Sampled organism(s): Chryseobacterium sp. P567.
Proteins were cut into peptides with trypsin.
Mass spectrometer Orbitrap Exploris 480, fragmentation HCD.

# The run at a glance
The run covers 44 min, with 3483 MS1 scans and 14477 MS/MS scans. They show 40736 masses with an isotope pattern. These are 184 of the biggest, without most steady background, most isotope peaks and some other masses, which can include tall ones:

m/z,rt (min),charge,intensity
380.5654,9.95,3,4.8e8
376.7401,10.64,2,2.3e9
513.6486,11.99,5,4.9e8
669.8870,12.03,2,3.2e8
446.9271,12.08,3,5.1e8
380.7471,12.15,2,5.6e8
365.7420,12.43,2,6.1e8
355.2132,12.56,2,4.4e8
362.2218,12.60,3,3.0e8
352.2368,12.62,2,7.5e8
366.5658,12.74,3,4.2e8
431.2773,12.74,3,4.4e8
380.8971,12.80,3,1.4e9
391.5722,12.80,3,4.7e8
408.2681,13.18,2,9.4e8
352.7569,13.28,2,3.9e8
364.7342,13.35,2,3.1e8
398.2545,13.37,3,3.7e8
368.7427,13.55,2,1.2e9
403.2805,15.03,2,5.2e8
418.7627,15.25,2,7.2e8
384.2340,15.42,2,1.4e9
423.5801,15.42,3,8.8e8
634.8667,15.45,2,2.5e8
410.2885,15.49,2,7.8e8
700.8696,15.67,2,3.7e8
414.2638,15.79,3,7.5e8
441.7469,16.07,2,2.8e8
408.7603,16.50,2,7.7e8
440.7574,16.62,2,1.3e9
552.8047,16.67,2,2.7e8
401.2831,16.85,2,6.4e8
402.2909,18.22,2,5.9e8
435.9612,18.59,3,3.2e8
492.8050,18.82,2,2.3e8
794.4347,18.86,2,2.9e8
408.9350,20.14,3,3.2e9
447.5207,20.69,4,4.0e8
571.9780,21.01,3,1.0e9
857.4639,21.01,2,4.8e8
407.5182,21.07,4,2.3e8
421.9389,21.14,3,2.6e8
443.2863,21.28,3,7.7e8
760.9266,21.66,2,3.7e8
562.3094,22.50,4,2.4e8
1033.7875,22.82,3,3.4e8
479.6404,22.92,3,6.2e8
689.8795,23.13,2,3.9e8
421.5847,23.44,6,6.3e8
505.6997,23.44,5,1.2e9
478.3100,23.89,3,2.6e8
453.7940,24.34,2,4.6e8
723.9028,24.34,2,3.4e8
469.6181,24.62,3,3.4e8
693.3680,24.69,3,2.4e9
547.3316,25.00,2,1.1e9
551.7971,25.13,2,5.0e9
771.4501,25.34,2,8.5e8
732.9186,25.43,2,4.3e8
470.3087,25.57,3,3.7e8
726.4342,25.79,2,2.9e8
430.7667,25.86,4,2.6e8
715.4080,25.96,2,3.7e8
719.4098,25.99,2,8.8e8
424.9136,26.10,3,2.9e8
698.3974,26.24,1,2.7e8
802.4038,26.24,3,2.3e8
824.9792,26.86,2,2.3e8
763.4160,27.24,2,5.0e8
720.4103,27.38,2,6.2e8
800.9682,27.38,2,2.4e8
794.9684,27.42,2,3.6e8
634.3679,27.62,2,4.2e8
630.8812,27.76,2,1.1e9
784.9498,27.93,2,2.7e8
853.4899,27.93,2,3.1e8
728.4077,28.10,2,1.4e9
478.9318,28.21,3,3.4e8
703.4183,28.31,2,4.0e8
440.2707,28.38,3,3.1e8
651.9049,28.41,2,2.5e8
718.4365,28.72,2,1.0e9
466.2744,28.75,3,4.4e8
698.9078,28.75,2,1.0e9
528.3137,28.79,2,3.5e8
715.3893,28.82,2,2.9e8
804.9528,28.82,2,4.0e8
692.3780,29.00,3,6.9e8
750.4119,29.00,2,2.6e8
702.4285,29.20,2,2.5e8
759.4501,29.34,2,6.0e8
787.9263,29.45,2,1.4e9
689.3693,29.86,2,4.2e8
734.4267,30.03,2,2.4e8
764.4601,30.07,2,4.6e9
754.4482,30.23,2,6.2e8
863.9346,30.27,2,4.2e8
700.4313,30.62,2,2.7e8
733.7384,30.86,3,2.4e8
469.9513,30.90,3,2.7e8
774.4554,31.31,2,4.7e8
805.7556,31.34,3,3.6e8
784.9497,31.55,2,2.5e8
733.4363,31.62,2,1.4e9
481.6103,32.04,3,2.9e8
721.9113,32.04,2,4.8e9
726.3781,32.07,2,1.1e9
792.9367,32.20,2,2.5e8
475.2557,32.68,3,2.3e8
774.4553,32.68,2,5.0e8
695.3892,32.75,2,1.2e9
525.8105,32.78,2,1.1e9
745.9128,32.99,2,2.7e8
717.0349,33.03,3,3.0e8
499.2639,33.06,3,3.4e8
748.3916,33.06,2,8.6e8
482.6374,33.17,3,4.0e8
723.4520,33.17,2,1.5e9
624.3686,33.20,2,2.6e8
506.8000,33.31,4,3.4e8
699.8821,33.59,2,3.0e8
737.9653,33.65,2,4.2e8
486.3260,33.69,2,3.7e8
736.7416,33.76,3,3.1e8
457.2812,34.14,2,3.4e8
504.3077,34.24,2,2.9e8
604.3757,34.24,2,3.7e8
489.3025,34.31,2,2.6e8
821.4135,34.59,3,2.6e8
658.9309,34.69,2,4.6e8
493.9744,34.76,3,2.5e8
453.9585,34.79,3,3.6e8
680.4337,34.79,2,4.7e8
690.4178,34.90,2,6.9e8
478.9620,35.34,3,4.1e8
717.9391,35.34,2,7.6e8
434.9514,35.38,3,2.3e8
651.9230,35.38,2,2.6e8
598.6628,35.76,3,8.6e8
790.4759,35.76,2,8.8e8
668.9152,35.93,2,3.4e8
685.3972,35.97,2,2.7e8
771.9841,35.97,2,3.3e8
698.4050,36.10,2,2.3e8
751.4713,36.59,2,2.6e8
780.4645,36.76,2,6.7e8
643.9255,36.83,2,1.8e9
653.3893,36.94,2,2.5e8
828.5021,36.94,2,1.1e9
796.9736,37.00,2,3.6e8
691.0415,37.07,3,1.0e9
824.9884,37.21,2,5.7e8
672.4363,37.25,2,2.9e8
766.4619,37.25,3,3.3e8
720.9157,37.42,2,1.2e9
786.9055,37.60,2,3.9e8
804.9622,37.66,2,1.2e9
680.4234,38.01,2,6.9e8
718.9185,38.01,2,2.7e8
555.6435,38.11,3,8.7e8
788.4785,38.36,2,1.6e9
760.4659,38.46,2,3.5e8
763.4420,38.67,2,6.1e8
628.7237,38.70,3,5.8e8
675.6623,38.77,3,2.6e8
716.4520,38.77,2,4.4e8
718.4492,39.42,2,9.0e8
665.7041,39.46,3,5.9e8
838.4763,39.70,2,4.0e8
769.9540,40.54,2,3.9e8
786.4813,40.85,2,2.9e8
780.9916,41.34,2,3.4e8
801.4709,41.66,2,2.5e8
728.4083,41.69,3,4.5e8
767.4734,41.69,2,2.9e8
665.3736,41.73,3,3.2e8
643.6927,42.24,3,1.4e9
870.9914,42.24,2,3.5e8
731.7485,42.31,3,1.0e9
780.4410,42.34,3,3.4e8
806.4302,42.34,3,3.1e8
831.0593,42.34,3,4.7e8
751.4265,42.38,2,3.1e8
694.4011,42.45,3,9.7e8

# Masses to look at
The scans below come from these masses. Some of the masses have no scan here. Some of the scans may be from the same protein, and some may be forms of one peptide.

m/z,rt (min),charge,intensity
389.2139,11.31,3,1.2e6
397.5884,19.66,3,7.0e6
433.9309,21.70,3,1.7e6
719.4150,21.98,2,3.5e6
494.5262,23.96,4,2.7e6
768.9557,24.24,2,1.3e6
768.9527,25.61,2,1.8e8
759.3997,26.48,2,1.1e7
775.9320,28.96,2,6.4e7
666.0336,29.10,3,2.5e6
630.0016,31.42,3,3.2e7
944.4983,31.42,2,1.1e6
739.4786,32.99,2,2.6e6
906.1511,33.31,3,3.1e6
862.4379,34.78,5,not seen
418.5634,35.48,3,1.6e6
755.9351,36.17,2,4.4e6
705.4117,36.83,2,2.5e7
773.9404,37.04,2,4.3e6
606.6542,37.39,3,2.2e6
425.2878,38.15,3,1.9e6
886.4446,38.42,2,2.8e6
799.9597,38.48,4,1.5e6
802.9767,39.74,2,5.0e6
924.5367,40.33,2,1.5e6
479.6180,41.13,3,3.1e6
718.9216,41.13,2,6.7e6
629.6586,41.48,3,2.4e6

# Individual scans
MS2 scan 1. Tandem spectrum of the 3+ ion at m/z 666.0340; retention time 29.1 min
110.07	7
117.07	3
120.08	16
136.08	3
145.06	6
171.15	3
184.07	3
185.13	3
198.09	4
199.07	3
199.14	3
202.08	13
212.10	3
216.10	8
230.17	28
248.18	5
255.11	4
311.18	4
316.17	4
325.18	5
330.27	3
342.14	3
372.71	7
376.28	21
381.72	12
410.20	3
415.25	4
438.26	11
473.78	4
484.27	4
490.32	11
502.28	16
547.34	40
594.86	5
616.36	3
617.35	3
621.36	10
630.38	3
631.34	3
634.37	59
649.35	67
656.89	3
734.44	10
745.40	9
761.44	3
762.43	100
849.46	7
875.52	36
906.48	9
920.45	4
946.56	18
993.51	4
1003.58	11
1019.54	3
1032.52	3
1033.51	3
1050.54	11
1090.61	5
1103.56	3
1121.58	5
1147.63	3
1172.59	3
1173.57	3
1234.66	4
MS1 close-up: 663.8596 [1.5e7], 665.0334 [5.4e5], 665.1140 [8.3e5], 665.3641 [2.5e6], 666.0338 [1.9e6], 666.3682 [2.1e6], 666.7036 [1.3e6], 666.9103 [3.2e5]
Proposed sequence: [+229.1629]-GQSFILAGSGSQSGNK[+229.1629] 99%
Ions assigned: 762.43: b5 | 649.35: b4 | 634.37: y4 | 547.34: y3 | 875.52: b6 | 230.17: whole tag | 376.28: y1 | 946.56: b7 | 502.28: b3 | 120.08: immonium F | 381.72: y5++ | 1050.54: y9 | 1003.58: b8 | 490.32: y2 | 621.36: a4 | 734.44: a5 | 745.40: b5-NH3 | 906.48: y7 | 216.10: QS internal | 849.46: y6 | 372.71: y5-H2O++ | 145.06: GS internal | 1121.58: y10 | 1090.61: b9 | 415.25: b2 | 198.09: QS-H2O internal | 1234.66: b11 | 993.51: y8 | 484.27: b3-H2O | 617.35: y4-NH3 | 1103.56: y10-H2O | 1032.52: y9-H2O | 185.13: LA internal | 1147.63: b10 | 631.34: b4-H2O | 1033.51: y9-NH3 | 616.36: y4-H2O | 117.07: GS-CO internal

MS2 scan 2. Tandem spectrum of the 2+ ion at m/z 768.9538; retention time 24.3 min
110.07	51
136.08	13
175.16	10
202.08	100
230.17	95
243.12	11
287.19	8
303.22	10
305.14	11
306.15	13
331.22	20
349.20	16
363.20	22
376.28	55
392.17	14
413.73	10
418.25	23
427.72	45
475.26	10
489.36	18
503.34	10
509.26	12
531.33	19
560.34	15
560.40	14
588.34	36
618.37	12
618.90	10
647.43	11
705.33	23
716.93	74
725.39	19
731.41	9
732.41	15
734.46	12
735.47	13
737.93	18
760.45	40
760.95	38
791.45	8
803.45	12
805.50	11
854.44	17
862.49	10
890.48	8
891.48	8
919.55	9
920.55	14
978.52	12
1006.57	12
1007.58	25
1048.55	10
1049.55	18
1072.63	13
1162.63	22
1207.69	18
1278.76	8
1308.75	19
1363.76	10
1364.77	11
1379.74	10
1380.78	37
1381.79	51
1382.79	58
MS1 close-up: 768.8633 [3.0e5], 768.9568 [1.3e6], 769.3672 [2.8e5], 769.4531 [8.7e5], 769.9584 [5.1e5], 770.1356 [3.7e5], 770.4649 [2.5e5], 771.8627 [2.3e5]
Proposed sequence: [+229.1629]-TSLSNASSALK[+229.1629] 99%
Ions assigned: 230.17: whole tag | 376.28: y1 | 760.45: p-NH3++ | 418.25: b2 | 331.22: b1 | 531.33: b3 | 489.36: y2 | 732.41: b5 | 560.40: y3 | 1006.57: y8 | 803.45: b6 | 618.37: b4 | 734.46: y5 | 805.50: y6 | 647.43: y4 | 1048.55: b9 | 862.49: a7 | 503.34: a3 | 303.22: a1 | 919.55: y7 | 891.48: b7 13C | 890.48: b7

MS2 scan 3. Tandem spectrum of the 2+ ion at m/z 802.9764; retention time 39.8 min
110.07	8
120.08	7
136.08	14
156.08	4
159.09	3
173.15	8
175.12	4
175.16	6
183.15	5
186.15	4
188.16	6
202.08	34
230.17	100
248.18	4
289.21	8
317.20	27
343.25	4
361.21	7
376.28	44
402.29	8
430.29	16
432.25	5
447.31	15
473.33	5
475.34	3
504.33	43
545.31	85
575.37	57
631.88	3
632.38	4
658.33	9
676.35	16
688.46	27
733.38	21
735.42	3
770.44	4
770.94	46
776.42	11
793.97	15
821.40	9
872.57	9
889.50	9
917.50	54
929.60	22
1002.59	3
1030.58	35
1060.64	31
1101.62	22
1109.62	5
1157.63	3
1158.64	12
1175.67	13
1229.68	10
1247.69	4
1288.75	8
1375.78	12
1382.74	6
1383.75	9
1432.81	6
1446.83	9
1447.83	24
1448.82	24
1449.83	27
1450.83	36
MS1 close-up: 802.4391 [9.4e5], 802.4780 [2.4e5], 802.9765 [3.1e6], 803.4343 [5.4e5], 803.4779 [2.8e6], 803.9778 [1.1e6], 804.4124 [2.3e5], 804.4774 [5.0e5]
Proposed sequence: [+229.1629]-SLDMGALIAGAK[+229.1629] 99%
Ions assigned: 230.17: whole tag | 545.31: b3 | 575.37: y4 | 917.50: b7 | 376.28: y1 | 504.33: y3 | 1030.58: b8 | 1060.64: y9 | 317.20: b1 | 688.46: y5 | 929.60: y8 | 1101.62: b9 | 733.38: b5 | 676.35: b4 | 430.29: b2 | 793.97: p-H2O++ | 447.31: y2 | 1175.67: y10 | 1158.64: b10 | 1229.68: b11 | 889.50: a7 | 872.57: y7 | 402.29: a2 | 1288.75: y11 | 289.21: a1 | 1002.59: a8

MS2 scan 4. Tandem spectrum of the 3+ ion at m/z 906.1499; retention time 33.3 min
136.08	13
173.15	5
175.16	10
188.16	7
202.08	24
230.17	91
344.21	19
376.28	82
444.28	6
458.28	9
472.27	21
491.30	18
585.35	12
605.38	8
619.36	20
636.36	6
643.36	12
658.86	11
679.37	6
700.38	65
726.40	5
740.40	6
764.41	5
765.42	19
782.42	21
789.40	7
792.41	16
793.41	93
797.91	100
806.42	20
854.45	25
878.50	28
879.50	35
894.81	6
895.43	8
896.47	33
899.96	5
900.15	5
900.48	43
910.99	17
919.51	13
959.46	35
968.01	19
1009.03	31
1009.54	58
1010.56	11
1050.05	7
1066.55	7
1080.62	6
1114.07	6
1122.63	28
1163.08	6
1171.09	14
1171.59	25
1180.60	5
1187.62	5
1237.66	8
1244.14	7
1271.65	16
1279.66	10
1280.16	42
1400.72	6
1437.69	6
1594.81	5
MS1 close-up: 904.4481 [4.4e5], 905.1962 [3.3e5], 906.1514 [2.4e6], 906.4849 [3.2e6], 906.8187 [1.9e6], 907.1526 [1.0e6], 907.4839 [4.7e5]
Proposed sequence: [+229.1629]-NQLDGSDK[+229.1629]YDILNYQDK[+229.1629] 99%
Ions assigned: 797.91: b10++ | 230.17: whole tag | 376.28: y1 | 700.38: b4 | 1009.54: y6 | 900.48: p-NH3+++ | 959.46: b7 | 879.50: y10++ | 896.47: y5 | 1009.03: y13++ | 1122.63: y7 | 1171.59: b16++ 13C | 854.45: b11++ | 472.27: b2 | 782.42: y4 | 619.36: y3 | 344.21: b1 | 968.01: b13++ | 491.30: y2 | 910.99: b12++ | 1171.09: b16++ | 136.08: immonium Y | 585.35: b3 | 658.86: b8++ | 1237.66: y8 | 1066.55: y14++ | 789.40: b10-NH3++ | 740.40: b9++ | 444.28: a2 | 636.36: DK[+229.1629]Y internal | 1400.72: y9 | 900.15: p-H2O+++ | 764.41: y4-H2O | 1594.81: b10

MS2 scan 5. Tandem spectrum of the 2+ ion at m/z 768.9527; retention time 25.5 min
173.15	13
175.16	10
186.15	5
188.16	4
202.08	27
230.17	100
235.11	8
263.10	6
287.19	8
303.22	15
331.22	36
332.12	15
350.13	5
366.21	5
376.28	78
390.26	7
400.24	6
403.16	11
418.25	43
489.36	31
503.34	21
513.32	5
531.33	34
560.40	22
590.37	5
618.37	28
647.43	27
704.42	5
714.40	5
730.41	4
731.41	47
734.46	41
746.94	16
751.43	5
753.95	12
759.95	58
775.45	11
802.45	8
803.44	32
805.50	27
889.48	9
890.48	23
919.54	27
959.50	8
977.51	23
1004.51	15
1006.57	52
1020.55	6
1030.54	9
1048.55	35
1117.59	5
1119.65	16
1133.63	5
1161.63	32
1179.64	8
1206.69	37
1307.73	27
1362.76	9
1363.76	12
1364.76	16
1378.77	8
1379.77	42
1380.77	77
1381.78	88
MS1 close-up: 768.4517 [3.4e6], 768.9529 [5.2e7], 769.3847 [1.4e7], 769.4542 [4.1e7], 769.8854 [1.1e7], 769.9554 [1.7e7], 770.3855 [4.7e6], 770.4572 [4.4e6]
Same precursor as scan 2. Recurring here: that scan's y1, y2, y3, y4, y5, y6, y7 and y8.
Proposed sequence: [+229.1629]-TSLSNASSALK[+229.1629] 99%
Ions assigned: 230.17: whole tag | 376.28: y1 | 759.95: p-H2O++ | 1006.57: y8 | 418.25: b2 | 734.46: y5 | 1206.69: y10 | 331.22: b1 | 1048.55: b9 | 531.33: b3 | 1161.63: b10 | 803.44: b6 | 489.36: y2 | 618.37: b4 | 919.54: y7 | 647.43: y4 | 805.50: y6 | 977.51: b8 | 890.48: b7 | 560.40: y3 | 503.34: a3 | 1119.65: y9 | 303.22: a1 | 775.45: a6 | 1030.54: b9-H2O | 959.50: b8-H2O | 390.26: a2 | 1020.55: a9 | 400.24: b2-H2O | 590.37: a4 | 714.40: b5-H2O | 513.32: b3-H2O | 1133.63: a10

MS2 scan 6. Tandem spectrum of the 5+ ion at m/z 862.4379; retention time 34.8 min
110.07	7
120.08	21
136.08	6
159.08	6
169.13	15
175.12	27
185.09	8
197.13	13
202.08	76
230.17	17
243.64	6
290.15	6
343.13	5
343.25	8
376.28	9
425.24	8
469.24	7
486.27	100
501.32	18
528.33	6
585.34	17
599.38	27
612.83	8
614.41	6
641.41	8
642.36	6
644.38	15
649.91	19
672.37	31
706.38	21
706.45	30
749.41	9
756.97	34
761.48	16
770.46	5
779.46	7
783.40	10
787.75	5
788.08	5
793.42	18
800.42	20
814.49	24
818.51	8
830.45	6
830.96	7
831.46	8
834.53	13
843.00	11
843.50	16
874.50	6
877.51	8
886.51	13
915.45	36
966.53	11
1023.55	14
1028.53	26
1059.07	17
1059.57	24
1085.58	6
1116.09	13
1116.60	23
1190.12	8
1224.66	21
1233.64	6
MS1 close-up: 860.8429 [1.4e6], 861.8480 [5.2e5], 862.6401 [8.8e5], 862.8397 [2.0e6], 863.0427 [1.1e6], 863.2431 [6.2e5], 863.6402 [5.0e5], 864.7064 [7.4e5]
Proposed sequence: [+229.1629]-IVSDK[+229.1629]PVTLTN[+0.9840]GSC[+57.0215]NANFSASTTGSDPVLDQSVPVDR 98%
Ions assigned: 486.27: y4 | 915.45: y8 | 756.97: b10++ | 672.37: y6 | 706.45: b9++ | 175.12: y1 | 599.38: b7++ | 1028.53: y9 | 814.49: b11++ | 1059.57: b16++ 13C | 1116.60: b17++ 13C | 120.08: immonium F | 1224.66: y11 | 800.42: y7 | 649.91: b8++ | 501.32: b5++ | 230.17: whole tag | 1059.07: b16++ | 585.34: y5 | 843.50: b12++ 13C | 169.13: PV-CO internal | 644.38: b4 | 1023.55: b15++ | 197.13: PV internal | 1116.09: b17++ | 886.51: b13++ | 843.00: b12++ | 966.53: b14++ | 783.40: y7-NH3 | 425.24: DPVL internal | 343.25: b1 | 612.83: y11++ | 877.51: b13-H2O++ | 469.24: y4-NH3 | 159.08: SA internal | 243.64: y4++ | 290.15: y2

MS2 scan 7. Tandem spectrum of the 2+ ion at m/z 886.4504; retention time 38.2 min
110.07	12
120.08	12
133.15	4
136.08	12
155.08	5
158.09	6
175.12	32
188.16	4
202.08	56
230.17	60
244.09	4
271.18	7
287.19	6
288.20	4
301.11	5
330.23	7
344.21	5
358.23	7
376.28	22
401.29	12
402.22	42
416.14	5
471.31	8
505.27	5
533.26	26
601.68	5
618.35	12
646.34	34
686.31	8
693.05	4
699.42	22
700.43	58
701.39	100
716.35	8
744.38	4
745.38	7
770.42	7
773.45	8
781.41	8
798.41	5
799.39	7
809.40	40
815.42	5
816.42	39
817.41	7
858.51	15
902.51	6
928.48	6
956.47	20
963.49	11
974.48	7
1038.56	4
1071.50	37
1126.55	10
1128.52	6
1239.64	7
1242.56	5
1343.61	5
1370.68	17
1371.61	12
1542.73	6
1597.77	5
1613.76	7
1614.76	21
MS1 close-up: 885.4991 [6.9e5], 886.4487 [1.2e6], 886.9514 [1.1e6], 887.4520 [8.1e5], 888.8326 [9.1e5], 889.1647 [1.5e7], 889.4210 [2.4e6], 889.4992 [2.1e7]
Proposed sequence: [+229.1629]-GDMLYFN[+0.9840]GNEILR 99%
Ions assigned: 701.39: y6 | 230.17: whole tag | 402.22: b2 | 809.40: b5 | 816.42: y7 | 1071.50: b7 | 646.34: b4 | 175.12: y1 | 533.26: b3 | 956.47: b6 | 1370.68: y11 | 618.35: a4 | 136.08: immonium Y | 401.29: y3 | 120.08: immonium F | 1371.61: b10 | 963.49: y8 | 1126.55: y9 | 781.41: a5 | 271.18: y2-NH3 | 1239.64: y10 | 799.39: y7-NH3 | 158.09: y1-NH3 | 1128.52: b8 | 287.19: b1 | 928.48: a6 | 416.14: N[+0.9840]GNE internal | 301.11: GNE internal | 1242.56: b9 | 798.41: y7-H2O | 1597.77: b12 | 505.27: a3 | 1343.61: a10 | 288.20: y2 | 244.09: NE internal

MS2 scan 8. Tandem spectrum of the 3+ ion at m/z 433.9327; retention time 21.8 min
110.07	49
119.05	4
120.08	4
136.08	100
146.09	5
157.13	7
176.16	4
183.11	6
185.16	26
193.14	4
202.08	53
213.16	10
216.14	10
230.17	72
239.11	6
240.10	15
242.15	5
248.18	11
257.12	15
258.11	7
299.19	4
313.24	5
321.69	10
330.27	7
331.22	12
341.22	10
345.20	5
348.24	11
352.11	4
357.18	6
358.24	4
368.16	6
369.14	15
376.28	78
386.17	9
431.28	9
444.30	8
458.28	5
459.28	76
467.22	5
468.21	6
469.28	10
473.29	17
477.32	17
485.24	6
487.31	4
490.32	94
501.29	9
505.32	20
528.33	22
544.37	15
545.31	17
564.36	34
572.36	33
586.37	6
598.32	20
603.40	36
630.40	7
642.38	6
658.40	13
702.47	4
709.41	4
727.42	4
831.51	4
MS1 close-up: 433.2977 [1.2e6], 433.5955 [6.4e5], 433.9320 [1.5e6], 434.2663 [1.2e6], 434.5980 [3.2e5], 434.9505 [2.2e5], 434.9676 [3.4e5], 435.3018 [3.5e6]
Proposed sequence: VIQQEVLNK[+229.1629] 99%
Ions assigned: 490.32: y2 | 376.28: y1 | 230.17: whole tag | 603.40: y3 | 185.16: a2 | 598.32: b5 | 473.29: y2-NH3 | 341.22: b3 | 213.16: b2 | 469.28: b4 | 386.17: QQE internal | 586.37: y3-NH3 | 357.18: QEV internal | 485.24: QQEV internal | 368.16: QQE-H2O internal | 831.51: y5 | 702.47: y4

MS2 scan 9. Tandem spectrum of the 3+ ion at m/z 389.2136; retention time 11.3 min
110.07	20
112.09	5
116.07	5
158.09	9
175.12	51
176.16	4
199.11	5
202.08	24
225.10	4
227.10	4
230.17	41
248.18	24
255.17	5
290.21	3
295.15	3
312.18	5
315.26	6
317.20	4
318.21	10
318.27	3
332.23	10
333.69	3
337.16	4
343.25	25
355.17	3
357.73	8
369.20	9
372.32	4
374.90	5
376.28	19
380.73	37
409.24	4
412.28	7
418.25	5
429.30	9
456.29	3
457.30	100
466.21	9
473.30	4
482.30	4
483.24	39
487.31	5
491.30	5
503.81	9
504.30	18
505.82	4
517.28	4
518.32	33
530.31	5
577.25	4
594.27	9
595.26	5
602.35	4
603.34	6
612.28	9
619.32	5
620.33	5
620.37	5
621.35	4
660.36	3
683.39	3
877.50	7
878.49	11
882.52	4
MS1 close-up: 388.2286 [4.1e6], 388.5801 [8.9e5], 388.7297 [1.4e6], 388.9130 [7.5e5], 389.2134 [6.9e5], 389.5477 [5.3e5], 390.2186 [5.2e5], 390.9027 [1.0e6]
Proposed sequence: [+229.1629]-LNPENGHR 99%
Ions assigned: 457.30: b2 | 175.12: y1 | 230.17: whole tag | 483.24: y4 | 343.25: b1 | 110.07: immonium H | 369.20: y3 | 466.21: y4-NH3 | 429.30: a2 | 612.28: y5 | 158.09: y1-NH3 | 594.27: y5-H2O | 315.26: a1 | 199.11: PE-CO internal | 312.18: y2 | 112.09: immonium R-NH3 | 595.26: y5-NH3 | 227.10: PE internal | 683.39: b4 | 295.15: y2-NH3 | 355.17: y6++

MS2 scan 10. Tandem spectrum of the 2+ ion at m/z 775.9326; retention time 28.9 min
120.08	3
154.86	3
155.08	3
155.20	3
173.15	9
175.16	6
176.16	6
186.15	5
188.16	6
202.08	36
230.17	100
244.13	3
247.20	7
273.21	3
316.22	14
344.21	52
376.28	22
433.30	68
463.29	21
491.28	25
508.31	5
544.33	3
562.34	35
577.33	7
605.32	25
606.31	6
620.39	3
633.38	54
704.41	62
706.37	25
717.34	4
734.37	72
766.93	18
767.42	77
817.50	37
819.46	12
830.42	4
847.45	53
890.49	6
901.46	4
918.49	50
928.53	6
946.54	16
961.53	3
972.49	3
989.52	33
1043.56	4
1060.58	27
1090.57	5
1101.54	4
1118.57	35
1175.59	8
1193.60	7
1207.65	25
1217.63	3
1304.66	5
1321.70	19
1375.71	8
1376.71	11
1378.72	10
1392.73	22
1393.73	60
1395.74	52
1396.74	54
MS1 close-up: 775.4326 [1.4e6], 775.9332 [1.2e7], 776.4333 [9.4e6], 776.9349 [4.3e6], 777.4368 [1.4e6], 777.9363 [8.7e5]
Proposed sequence: [+229.1629]-NFNELAAEGK[+229.1629] 99%
Ions assigned: 230.17: whole tag | 767.42: p-NH3++ | 734.37: b4 | 433.30: y2 | 704.41: y5 | 633.38: y4 | 847.45: b5 | 344.21: b1 | 918.49: b6 | 817.50: y6 | 1118.57: b8 | 562.34: y3 | 989.52: b7 | 1060.58: y8 | 491.28: b2 | 605.32: b3 | 706.37: a4 | 1207.65: y9 | 376.28: y1 | 463.29: a2 | 766.93: p-H2O++ | 946.54: y7 | 316.22: a1 | 819.46: a5 | 1175.59: b9 | 577.33: a3 | 928.53: y7-H2O | 890.49: a6 | 1090.57: a8 | 717.34: b4-NH3 | 901.46: b6-NH3 | 830.42: b5-NH3 | 1043.56: y8-NH3 | 1101.54: b8-NH3 | 972.49: b7-NH3 | 120.08: immonium F | 544.33: y3-H2O | 961.53: a7

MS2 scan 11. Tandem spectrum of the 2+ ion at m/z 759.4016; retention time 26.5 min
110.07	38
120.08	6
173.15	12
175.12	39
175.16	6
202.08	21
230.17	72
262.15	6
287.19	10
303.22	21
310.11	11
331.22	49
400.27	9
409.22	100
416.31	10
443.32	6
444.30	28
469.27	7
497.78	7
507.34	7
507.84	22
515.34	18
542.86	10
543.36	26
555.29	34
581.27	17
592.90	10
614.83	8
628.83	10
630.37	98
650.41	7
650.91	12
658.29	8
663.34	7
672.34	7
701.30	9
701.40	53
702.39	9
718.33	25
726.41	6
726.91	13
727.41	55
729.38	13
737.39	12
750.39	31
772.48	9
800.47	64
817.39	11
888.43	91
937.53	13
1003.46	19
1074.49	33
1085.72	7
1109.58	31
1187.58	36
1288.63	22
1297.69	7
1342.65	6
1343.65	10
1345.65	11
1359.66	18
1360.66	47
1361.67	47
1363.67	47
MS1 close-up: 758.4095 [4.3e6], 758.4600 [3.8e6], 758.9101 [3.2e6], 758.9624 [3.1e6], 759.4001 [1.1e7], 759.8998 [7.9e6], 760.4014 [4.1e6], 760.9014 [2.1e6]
Proposed sequence: [+229.1629]-TLADAVHGDFSR 99%
Ions assigned: 409.22: y3 | 630.37: b4 | 888.43: y8 | 230.17: whole tag | 800.47: b6 | 701.40: b5 | 331.22: b1 | 175.12: y1 | 110.07: immonium H | 1187.58: y11 | 555.29: b9++ | 1074.49: y10 | 750.39: p-H2O++ | 1109.58: b9 | 444.30: b2 | 718.33: y6 | 303.22: a1 | 1003.46: y9 | 515.34: b3 | 581.27: y5 | 937.53: b7 | 817.39: y7 | 310.11: HGD internal | 416.31: a2 | 628.83: b10++ | 772.48: a6 | 701.30: y6-NH3 | 663.34: b11-H2O++ | 469.27: b7++ | 497.78: b8++ | 672.34: b11++ | 262.15: y2 | 120.08: immonium F

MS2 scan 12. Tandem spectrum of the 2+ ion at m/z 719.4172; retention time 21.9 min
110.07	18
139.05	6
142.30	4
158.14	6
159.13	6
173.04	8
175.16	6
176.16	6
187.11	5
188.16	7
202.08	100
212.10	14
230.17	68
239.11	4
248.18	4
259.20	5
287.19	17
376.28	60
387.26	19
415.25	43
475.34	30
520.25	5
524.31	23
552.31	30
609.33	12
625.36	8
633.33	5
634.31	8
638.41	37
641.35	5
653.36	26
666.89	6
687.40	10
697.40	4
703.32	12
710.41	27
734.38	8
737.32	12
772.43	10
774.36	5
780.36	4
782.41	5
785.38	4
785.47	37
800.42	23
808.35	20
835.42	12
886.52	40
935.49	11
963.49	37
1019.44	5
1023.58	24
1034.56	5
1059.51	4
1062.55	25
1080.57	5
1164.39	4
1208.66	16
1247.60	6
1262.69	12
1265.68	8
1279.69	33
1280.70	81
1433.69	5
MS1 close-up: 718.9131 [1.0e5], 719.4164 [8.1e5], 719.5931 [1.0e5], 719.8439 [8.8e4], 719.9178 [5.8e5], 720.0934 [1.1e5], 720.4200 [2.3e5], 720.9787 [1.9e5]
Proposed sequence: [+229.1629]-GQHTFYVK[+229.1629] 99%
Ions assigned: 230.17: whole tag | 376.28: y1 | 415.25: b2 | 886.52: y5 | 785.47: y4 | 963.49: b6 | 638.41: y3 | 475.34: y2 | 552.31: b3 | 710.41: p-H2O++ | 653.36: b4 | 1062.55: b7 | 1023.58: y6 | 800.42: b5 | 524.31: a3 | 387.26: a2 | 110.07: immonium H | 287.19: b1 | 935.49: a6 | 772.43: a5 | 625.36: a4 | 1034.56: a7 | 782.41: b5-H2O | 259.20: a1 | 239.11: HT internal

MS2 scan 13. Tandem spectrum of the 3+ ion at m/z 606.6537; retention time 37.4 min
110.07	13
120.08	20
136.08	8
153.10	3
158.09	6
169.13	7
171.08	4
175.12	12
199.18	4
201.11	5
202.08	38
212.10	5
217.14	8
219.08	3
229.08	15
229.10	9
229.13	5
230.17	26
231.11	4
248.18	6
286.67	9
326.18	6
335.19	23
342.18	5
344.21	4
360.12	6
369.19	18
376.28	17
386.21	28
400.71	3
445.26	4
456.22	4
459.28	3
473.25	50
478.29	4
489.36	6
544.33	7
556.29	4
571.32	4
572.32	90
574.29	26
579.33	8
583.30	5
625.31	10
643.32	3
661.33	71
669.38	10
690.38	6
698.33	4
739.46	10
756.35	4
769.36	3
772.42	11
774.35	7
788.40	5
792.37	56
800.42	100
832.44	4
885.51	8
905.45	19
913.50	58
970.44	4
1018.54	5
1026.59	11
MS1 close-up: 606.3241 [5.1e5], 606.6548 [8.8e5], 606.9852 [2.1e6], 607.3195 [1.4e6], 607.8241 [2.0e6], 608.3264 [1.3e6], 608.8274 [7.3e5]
Proposed sequence: [+229.1629]-NEVPMLLMSTSPGGR 99%
Ions assigned: 800.42: b5 | 572.32: b3 | 661.33: y7 | 913.50: b6 | 792.37: y8 | 473.25: b2 | 386.21: y4 | 574.29: y6 | 230.17: whole tag | 905.45: y9 | 369.19: y4-NH3 | 175.12: y1 | 1026.59: b7 | 772.42: a5 | 669.38: b4 | 229.10: PM internal | 885.51: a6 | 544.33: a3 | 774.35: y8-H2O | 158.09: y1-NH3 | 342.18: PML internal | 201.11: PM-CO internal | 212.10: PGG internal | 445.26: a2 | 344.21: b1 | 556.29: y6-H2O | 643.32: y7-H2O | 219.08: MS internal

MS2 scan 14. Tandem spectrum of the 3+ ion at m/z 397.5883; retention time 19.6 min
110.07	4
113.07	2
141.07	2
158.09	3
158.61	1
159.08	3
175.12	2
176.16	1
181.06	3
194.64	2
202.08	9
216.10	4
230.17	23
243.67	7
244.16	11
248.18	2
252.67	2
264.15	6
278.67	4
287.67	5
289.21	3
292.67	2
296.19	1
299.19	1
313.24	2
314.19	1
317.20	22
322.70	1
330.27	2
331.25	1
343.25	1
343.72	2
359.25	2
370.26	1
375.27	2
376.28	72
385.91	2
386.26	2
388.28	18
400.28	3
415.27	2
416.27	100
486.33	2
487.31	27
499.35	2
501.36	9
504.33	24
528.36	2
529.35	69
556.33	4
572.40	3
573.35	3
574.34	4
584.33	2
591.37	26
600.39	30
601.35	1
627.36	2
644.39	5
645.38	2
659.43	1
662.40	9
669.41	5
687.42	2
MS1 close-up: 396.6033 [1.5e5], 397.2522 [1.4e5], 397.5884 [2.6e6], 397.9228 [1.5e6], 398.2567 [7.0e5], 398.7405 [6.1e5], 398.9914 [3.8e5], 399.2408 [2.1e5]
Proposed sequence: [+229.1629]-SVIASQK[+229.1629] 99%
Ions assigned: 416.27: b2 | 376.28: y1 | 529.35: b3 | 600.39: b4 | 487.31: y2-NH3 | 591.37: y3 | 504.33: y2 | 230.17: whole tag | 317.20: b1 | 388.28: a2 | 244.16: y2-NH3++ | 501.36: a3 | 662.40: y4 | 669.41: b5-H2O | 287.67: y3-NH3++ | 644.39: y4-H2O | 574.34: y3-NH3 | 216.10: SQ internal | 159.08: AS internal | 572.40: a4 | 573.35: y3-H2O | 289.21: a1 | 687.42: b5 | 645.38: y4-NH3 | 141.07: AS-H2O internal | 359.25: y1-NH3 | 252.67: y2++ | 322.70: y4-H2O++ | 296.19: y3++ | 659.43: a5

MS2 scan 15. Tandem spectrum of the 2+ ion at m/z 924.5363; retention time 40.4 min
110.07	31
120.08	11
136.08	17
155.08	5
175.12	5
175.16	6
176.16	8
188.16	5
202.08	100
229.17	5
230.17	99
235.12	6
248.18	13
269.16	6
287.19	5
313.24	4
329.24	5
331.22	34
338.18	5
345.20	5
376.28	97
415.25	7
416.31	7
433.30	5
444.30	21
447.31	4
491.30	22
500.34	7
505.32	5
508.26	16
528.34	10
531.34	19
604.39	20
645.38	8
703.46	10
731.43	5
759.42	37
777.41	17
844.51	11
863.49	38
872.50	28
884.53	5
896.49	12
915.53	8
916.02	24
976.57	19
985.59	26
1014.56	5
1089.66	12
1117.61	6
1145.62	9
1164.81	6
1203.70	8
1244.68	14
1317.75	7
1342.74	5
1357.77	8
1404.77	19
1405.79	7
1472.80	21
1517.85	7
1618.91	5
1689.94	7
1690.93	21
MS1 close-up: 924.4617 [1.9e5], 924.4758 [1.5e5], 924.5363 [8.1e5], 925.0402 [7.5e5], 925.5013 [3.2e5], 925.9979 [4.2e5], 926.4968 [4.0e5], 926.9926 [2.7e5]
Proposed sequence: [+229.1629]-TISNNLIC[+57.0215]VLDK[+229.1629] 99%
Ions assigned: 230.17: whole tag | 376.28: y1 | 863.49: y5 | 759.42: b5 | 331.22: b1 | 872.50: b6 | 985.59: b7 | 916.02: p-NH3++ | 491.30: y2 | 1472.80: b11 | 444.30: b2 | 604.39: y3 | 976.57: y6 | 531.34: b3 | 1404.77: y10 | 1244.68: b9 | 1089.66: y7 | 844.51: a6 | 703.46: y4 | 1145.62: b8 | 645.38: b4 | 915.53: p-H2O++ | 1357.77: b10 | 1203.70: y8 | 416.31: a2 | 1317.75: y9 | 1517.85: y11 | 731.43: a5

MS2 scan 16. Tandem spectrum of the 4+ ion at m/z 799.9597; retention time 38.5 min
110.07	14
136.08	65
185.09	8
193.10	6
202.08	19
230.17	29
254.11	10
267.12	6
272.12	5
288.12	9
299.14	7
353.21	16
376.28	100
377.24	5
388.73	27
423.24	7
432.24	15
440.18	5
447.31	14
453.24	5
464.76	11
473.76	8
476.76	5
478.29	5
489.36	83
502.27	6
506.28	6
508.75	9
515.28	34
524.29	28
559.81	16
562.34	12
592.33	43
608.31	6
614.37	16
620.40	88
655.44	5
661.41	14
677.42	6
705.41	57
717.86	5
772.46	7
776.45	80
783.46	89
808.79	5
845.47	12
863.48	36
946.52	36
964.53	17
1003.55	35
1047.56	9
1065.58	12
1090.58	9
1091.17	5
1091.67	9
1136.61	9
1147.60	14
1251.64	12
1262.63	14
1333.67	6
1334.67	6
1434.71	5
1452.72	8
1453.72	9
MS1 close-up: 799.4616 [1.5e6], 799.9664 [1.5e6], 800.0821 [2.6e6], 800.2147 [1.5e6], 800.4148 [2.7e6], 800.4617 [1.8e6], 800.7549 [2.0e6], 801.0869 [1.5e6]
Proposed sequence: [+229.1629]-M[+15.9949]VSTSHQPTVK[+229.1629]PVISLQDIVDAK[+229.1629] 60%
Ions assigned: 376.28: y1 | 230.17: whole tag | 661.41: y4 | 447.31: y2 | 110.07: immonium H | 562.34: y3 | 1091.67: y16++ 13C | 508.75: b7++ | 1091.17: y16++

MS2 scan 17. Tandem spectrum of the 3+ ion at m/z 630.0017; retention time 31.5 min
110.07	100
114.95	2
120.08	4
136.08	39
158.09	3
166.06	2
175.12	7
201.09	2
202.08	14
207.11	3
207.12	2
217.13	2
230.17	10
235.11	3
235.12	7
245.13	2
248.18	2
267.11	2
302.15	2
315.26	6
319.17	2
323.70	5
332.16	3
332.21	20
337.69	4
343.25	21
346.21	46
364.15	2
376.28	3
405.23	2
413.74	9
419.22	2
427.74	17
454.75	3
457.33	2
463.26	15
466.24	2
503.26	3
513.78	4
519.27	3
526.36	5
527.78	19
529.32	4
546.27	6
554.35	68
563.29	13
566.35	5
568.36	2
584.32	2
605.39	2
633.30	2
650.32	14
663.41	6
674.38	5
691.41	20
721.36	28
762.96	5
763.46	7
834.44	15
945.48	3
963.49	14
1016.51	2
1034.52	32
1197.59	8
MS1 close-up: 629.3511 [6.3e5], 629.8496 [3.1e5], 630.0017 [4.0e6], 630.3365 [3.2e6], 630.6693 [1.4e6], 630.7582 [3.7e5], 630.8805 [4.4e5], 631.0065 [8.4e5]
Proposed sequence: [+229.1629]-IPNHYAEIASPFSGR 99%
Ions assigned: 110.07: immonium H | 554.35: b3 | 346.21: b4++ | 136.08: immonium Y | 1034.52: y10 | 721.36: y7 | 343.25: b1 | 691.41: b4 | 527.78: b7++ | 427.74: b5++ | 834.44: y8 | 463.26: b6++ | 963.49: y9 | 650.32: y6 | 563.29: y5 | 230.17: whole tag | 1197.59: y11 | 175.12: y1 | 315.26: a1 | 663.41: a4 | 546.27: y5-NH3 | 526.36: a3 | 674.38: b4-NH3 | 337.69: b4-NH3++ | 120.08: immonium F | 519.27: b7-NH3++ | 454.75: b6-NH3++ | 332.16: SPF internal | 235.11: YA internal | 158.09: y1-NH3 | 207.11: YA-CO internal | 945.48: y9-H2O | 217.13: PF-CO internal | 633.30: y6-NH3 | 419.22: b5-NH3++ | 245.13: PF internal | 201.09: AE internal | 584.32: b8++ | 466.24: y4 | 302.15: y3-NH3 | 319.17: y3 | 1016.51: y10-H2O

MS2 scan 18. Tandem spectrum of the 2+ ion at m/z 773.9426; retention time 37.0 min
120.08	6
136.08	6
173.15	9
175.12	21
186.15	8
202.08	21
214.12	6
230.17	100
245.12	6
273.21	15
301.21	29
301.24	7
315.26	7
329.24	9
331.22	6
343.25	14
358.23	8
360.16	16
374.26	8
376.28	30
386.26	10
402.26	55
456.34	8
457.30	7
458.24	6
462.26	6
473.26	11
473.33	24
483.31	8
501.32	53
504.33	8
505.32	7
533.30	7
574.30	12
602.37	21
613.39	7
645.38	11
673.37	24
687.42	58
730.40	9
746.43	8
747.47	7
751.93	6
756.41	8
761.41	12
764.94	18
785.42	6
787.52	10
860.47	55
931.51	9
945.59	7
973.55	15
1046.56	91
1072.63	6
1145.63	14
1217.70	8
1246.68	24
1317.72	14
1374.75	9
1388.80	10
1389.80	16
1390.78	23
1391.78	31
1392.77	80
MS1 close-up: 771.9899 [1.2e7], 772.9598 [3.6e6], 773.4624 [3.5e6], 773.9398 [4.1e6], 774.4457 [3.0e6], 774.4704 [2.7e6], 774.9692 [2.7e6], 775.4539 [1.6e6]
Proposed sequence: [+229.1629]-ATVPFDIVNVSR 99%
Ions assigned: 230.17: whole tag | 1046.56: y9 | 687.42: y6 | 402.26: b2 | 860.47: b6 | 501.32: b3 | 301.21: b1 | 1246.68: y11 | 473.33: a3 | 175.12: y1 | 764.94: p-H2O++ | 360.16: PFD internal | 273.21: a1 | 973.55: b7 | 1145.63: y10 | 374.26: a2 | 483.31: b3-H2O | 245.12: y2-NH3 | 1072.63: b8 | 785.42: y7-NH3 | 458.24: y4-NH3 | 214.12: VN internal | 120.08: immonium F

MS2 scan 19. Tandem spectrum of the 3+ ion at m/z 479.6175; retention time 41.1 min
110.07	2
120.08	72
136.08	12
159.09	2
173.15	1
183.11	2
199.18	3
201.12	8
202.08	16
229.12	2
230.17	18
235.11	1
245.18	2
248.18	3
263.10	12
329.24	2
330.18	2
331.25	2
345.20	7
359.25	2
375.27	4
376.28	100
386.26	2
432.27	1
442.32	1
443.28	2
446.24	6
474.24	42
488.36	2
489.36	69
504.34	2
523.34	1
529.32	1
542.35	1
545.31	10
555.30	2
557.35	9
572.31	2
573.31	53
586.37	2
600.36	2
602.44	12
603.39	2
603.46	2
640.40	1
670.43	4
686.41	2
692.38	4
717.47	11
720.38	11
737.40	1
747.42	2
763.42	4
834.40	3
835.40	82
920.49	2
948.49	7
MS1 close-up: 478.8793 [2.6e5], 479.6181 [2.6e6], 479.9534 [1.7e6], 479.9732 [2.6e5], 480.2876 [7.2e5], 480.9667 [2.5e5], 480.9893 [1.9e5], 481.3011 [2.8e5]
Proposed sequence: [+229.1629]-DEVFDLLK[+229.1629] 99%
Ions assigned: 376.28: y1 | 835.40: b5 | 120.08: immonium F | 489.36: y2 | 573.31: b3 | 474.24: b2 | 230.17: whole tag | 602.44: y3 | 263.10: FD internal | 717.47: y4 | 720.38: b4 | 545.31: a3 | 201.12: EV-CO internal | 345.20: b1 | 948.49: b6 | 446.24: a2 | 692.38: a4 | 229.12: EV internal | 555.30: b3-H2O | 245.18: y2++ | 359.25: y1-NH3 | 920.49: a6 | 235.11: FD-CO internal

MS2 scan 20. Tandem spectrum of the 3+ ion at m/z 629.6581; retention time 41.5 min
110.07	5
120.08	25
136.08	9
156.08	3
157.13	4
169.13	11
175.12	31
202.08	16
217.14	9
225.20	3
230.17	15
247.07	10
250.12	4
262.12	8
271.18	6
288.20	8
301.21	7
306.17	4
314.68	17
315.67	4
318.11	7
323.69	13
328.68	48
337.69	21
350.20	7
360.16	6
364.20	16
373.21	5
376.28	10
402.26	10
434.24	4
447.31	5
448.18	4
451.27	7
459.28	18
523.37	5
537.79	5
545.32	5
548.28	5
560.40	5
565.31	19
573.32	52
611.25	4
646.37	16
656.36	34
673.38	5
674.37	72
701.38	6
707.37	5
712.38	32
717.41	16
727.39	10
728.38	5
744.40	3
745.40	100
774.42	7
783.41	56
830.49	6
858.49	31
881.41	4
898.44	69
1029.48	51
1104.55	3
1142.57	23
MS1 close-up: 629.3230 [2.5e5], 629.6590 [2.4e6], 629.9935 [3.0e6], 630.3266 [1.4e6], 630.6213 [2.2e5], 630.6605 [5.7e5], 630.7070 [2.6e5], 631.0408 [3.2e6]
Proposed sequence: [+229.1629]-ATGNTALMDAFNYIR 99%
Ions assigned: 745.40: b6 | 674.37: b5 | 898.44: y7 | 783.41: y6 | 573.32: b4 | 1029.48: y8 | 656.36: b5-H2O | 712.38: y5 | 858.49: b7 | 175.12: y1 | 120.08: immonium F | 1142.57: y9 | 565.31: y4 | 459.28: b3 | 646.37: a5 | 717.41: a6 | 230.17: whole tag | 247.07: MD internal | 727.39: b6-H2O | 402.26: b2 | 136.08: immonium Y | 288.20: y2 | 262.12: FN internal | 451.27: y3 | 318.11: MDA internal | 301.21: b1 | 830.49: a7 | 271.18: y2-NH3 | 360.16: LMD internal | 728.38: b6-NH3 | 545.32: a4 | 548.28: y4-NH3 | 434.24: y3-NH3 | 881.41: y7-NH3 | 448.18: DAFN internal | 1104.55: b9

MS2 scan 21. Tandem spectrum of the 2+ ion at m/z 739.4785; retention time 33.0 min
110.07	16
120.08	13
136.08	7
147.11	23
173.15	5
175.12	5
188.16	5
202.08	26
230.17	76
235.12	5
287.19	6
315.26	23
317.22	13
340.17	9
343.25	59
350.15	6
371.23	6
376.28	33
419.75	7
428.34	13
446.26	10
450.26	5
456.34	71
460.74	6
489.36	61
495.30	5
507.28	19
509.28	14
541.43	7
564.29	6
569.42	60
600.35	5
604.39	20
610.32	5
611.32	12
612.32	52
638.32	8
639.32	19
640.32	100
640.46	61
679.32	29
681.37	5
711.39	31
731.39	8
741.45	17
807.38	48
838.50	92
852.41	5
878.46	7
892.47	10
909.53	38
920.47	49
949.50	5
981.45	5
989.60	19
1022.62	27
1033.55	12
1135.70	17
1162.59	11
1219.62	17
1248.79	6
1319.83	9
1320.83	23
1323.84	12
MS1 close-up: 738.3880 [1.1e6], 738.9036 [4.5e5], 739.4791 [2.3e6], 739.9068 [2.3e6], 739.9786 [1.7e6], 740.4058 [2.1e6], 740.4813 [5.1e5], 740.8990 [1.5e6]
Proposed sequence: [+229.1629]-LIIAPHDLK[+229.1629] 99%
Ions assigned: 838.50: y5 | 230.17: whole tag | 456.34: b2 | 489.36: y2 | 640.46: b4 | 569.42: b3 | 343.25: b1 | 909.53: y6 | 376.28: y1 | 1022.62: y7 | 315.26: a1 | 604.39: y3 | 989.60: b7 | 741.45: y4 | 1135.70: y8 | 110.07: immonium H | 428.34: a2 | 446.26: y6-H2O++ | 541.43: a3 | 419.75: y5++ | 371.23: y4++ | 350.15: PHD internal | 495.30: b7++ | 235.12: PH internal

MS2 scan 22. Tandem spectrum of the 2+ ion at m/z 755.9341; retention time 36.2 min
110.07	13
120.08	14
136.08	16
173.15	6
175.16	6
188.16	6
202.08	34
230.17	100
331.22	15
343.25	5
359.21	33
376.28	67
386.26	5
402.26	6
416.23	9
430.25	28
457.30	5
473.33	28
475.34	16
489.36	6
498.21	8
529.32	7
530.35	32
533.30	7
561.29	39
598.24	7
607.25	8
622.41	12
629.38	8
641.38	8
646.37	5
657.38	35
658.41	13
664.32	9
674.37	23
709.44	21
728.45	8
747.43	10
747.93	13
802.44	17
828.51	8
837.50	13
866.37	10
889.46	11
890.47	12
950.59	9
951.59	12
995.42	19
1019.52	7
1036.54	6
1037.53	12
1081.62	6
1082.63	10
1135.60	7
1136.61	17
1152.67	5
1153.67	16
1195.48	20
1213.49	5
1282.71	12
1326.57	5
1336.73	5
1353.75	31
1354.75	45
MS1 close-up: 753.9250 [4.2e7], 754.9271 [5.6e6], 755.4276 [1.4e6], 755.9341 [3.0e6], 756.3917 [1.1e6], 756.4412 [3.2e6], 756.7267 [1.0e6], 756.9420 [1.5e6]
Proposed sequence: [+229.1629]-EAMLQSFVK[+229.1629] 90%
Ions assigned: 230.17: whole tag | 376.28: y1 | 561.29: b3 | 359.21: b1 | 430.25: b2 | 674.37: b4 | 709.44: y4 | 802.44: b5 | 475.34: y2 | 331.22: a1 | 120.08: immonium F | 837.50: y5 | 622.41: y3 | 889.46: b6 | 747.43: p-NH3++ | 950.59: y6 | 1135.60: b8 | 533.30: a3 | 1036.54: b7 | 402.26: a2 | 1081.62: y7 | 1152.67: y8

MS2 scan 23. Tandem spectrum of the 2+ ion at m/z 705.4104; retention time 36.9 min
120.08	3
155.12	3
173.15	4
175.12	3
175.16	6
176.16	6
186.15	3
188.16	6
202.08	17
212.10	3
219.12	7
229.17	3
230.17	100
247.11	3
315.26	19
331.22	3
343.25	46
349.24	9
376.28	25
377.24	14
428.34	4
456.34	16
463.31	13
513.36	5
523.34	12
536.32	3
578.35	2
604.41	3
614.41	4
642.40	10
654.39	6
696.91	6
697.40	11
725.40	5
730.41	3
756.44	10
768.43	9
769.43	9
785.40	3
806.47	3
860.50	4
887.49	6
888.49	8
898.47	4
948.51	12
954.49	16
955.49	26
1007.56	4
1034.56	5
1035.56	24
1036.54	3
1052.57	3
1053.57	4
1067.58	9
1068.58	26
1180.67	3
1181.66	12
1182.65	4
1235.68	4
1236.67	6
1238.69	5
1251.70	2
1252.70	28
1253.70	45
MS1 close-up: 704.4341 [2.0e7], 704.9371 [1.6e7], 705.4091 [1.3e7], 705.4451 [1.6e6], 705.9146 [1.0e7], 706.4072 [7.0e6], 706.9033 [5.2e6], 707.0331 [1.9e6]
Proposed sequence: [+229.1629]-LIGENMFK[+229.1629] 90%
Ions assigned: 230.17: whole tag | 343.25: b1 | 376.28: y1 | 315.26: a1 | 456.34: b2 | 954.49: y6 | 523.34: y2 | 642.40: b4 | 756.44: b5 | 1067.58: y7 | 768.43: y4 | 654.39: y3 | 887.49: b6 | 1034.56: b7 | 513.36: b3 | 428.34: a2 | 614.41: a4 | 120.08: immonium F

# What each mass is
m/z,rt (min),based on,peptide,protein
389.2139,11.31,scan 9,[+229.1629]-LNPENGHR,DNA translocase FtsK (A0A411DTH7)
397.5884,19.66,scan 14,[+229.1629]-SVIASQK[+229.1629],DNA translocase FtsK (A0A411DTH7)
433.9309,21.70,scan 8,VIQQEVLNK[+229.1629],clpB
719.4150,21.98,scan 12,[+229.1629]-GQHTFYVK[+229.1629],Gliding motility-associated C-terminal domain-containing protein (A0A411DHS2)
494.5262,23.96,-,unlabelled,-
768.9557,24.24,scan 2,[+229.1629]-TSLSNASSALK[+229.1629],Efflux RND transporter periplasmic adaptor subunit (A0A411DK57)
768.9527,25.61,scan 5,[+229.1629]-TSLSNASSALK[+229.1629],Efflux RND transporter periplasmic adaptor subunit (A0A411DK57)
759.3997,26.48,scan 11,[+229.1629]-TLADAVHGDFSR,MoxR family ATPase (A0A411DJ11)
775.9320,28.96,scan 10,[+229.1629]-NFNELAAEGK[+229.1629],clpB
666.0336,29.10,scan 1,[+229.1629]-GQSFILAGSGSQSGNK[+229.1629],Gliding motility-associated C-terminal domain-containing protein (A0A411DHS2)
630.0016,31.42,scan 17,[+229.1629]-IPNHYAEIASPFSGR,Efflux RND transporter periplasmic adaptor subunit (A0A411DK57)
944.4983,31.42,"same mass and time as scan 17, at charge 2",[+229.1629]-IPNHYAEIASPFSGR,Efflux RND transporter periplasmic adaptor subunit (A0A411DK57)
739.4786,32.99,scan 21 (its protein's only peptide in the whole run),[+229.1629]-LIIAPHDLK[+229.1629],3-deoxy-D-manno-octulosonic acid transferase (A0A411DHY1) (rests on one peptide)
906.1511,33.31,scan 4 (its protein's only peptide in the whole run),[+229.1629]-NQLDGSDK[+229.1629]YDILNYQDK[+229.1629],Peptidase M16 (A0A0N0IU63) (rests on one peptide)
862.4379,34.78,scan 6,[+229.1629]-IVSDK[+229.1629]PVTLTN[+0.9840]GSC[+57.0215]NANFSASTTGSDPVLDQSVPVDR,Gliding motility-associated C-terminal domain-containing protein (A0A411DHS2)
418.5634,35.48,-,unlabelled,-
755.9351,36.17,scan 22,[+229.1629]-EAMLQSFVK[+229.1629],histidine kinase (A0A411DLB2)
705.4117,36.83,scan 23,[+229.1629]-LIGENMFK[+229.1629],histidine kinase (A0A411DLB2)
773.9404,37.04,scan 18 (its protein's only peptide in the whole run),[+229.1629]-ATVPFDIVNVSR,Right-handed parallel beta-helix repeat-containing protein (A0A411DHS1) (rests on one peptide)
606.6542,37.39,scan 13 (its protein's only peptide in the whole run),[+229.1629]-NEVPMLLMSTSPGGR,NADPH-dependent oxidoreductase (A0AAD0YQ75) (rests on one peptide)
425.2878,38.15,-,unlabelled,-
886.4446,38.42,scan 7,[+229.1629]-GDMLYFN[+0.9840]GNEILR,DNA translocase FtsK (A0A411DTH7)
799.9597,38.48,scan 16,[+229.1629]-M[+15.9949]VSTSHQPTVK[+229.1629]PVISLQDIVDAK[+229.1629] (uncertain),"MoxR family ATPase (A0A411DJ11), if the peptide is right"
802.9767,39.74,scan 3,[+229.1629]-SLDMGALIAGAK[+229.1629],clpB
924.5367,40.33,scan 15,[+229.1629]-TISNNLIC[+57.0215]VLDK[+229.1629],histidine kinase (A0A411DLB2)
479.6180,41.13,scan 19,[+229.1629]-DEVFDLLK[+229.1629],clpB
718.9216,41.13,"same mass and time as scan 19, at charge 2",[+229.1629]-DEVFDLLK[+229.1629],clpB
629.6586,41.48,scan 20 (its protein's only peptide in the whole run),[+229.1629]-ATGNTALMDAFNYIR,fabF (rests on one peptide)

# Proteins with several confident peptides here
- Scans 1, 6 and 12: 3 peptides of Gliding motility-associated C-terminal domain-containing protein (EU348_01685, A0A411DHS2, Chryseobacterium indologenes). These scans cover residues 194-209, 217-253 and 828-835 of its 943 residues.
- Scans 2, 5 and 17: 2 peptides of Efflux RND transporter periplasmic adaptor subunit (EU348_05795, A0A411DK57, Chryseobacterium indologenes). These scans cover residues 71-85 and 161-171 of its 366 residues.
- Scans 3, 8, 10 and 19: 4 peptides of Chaperone protein ClpB (clpB, A0A411DSM7, Chryseobacterium indologenes). These scans cover residues 165-174, 237-248, 742-749 and 823-831 of its 863 residues.
- Scans 7, 9 and 14: 3 peptides of DNA translocase FtsK (EU348_22085, A0A411DTH7, Chryseobacterium indologenes). These scans cover residues 480-486, 625-632 and 723-735 of its 859 residues.
- Scans 15, 22 and 23: 3 peptides of histidine kinase (EU348_08015, A0A411DLB2, Chryseobacterium indologenes). These scans cover residues 174-185, 537-545 and 578-585 of its 1308 residues.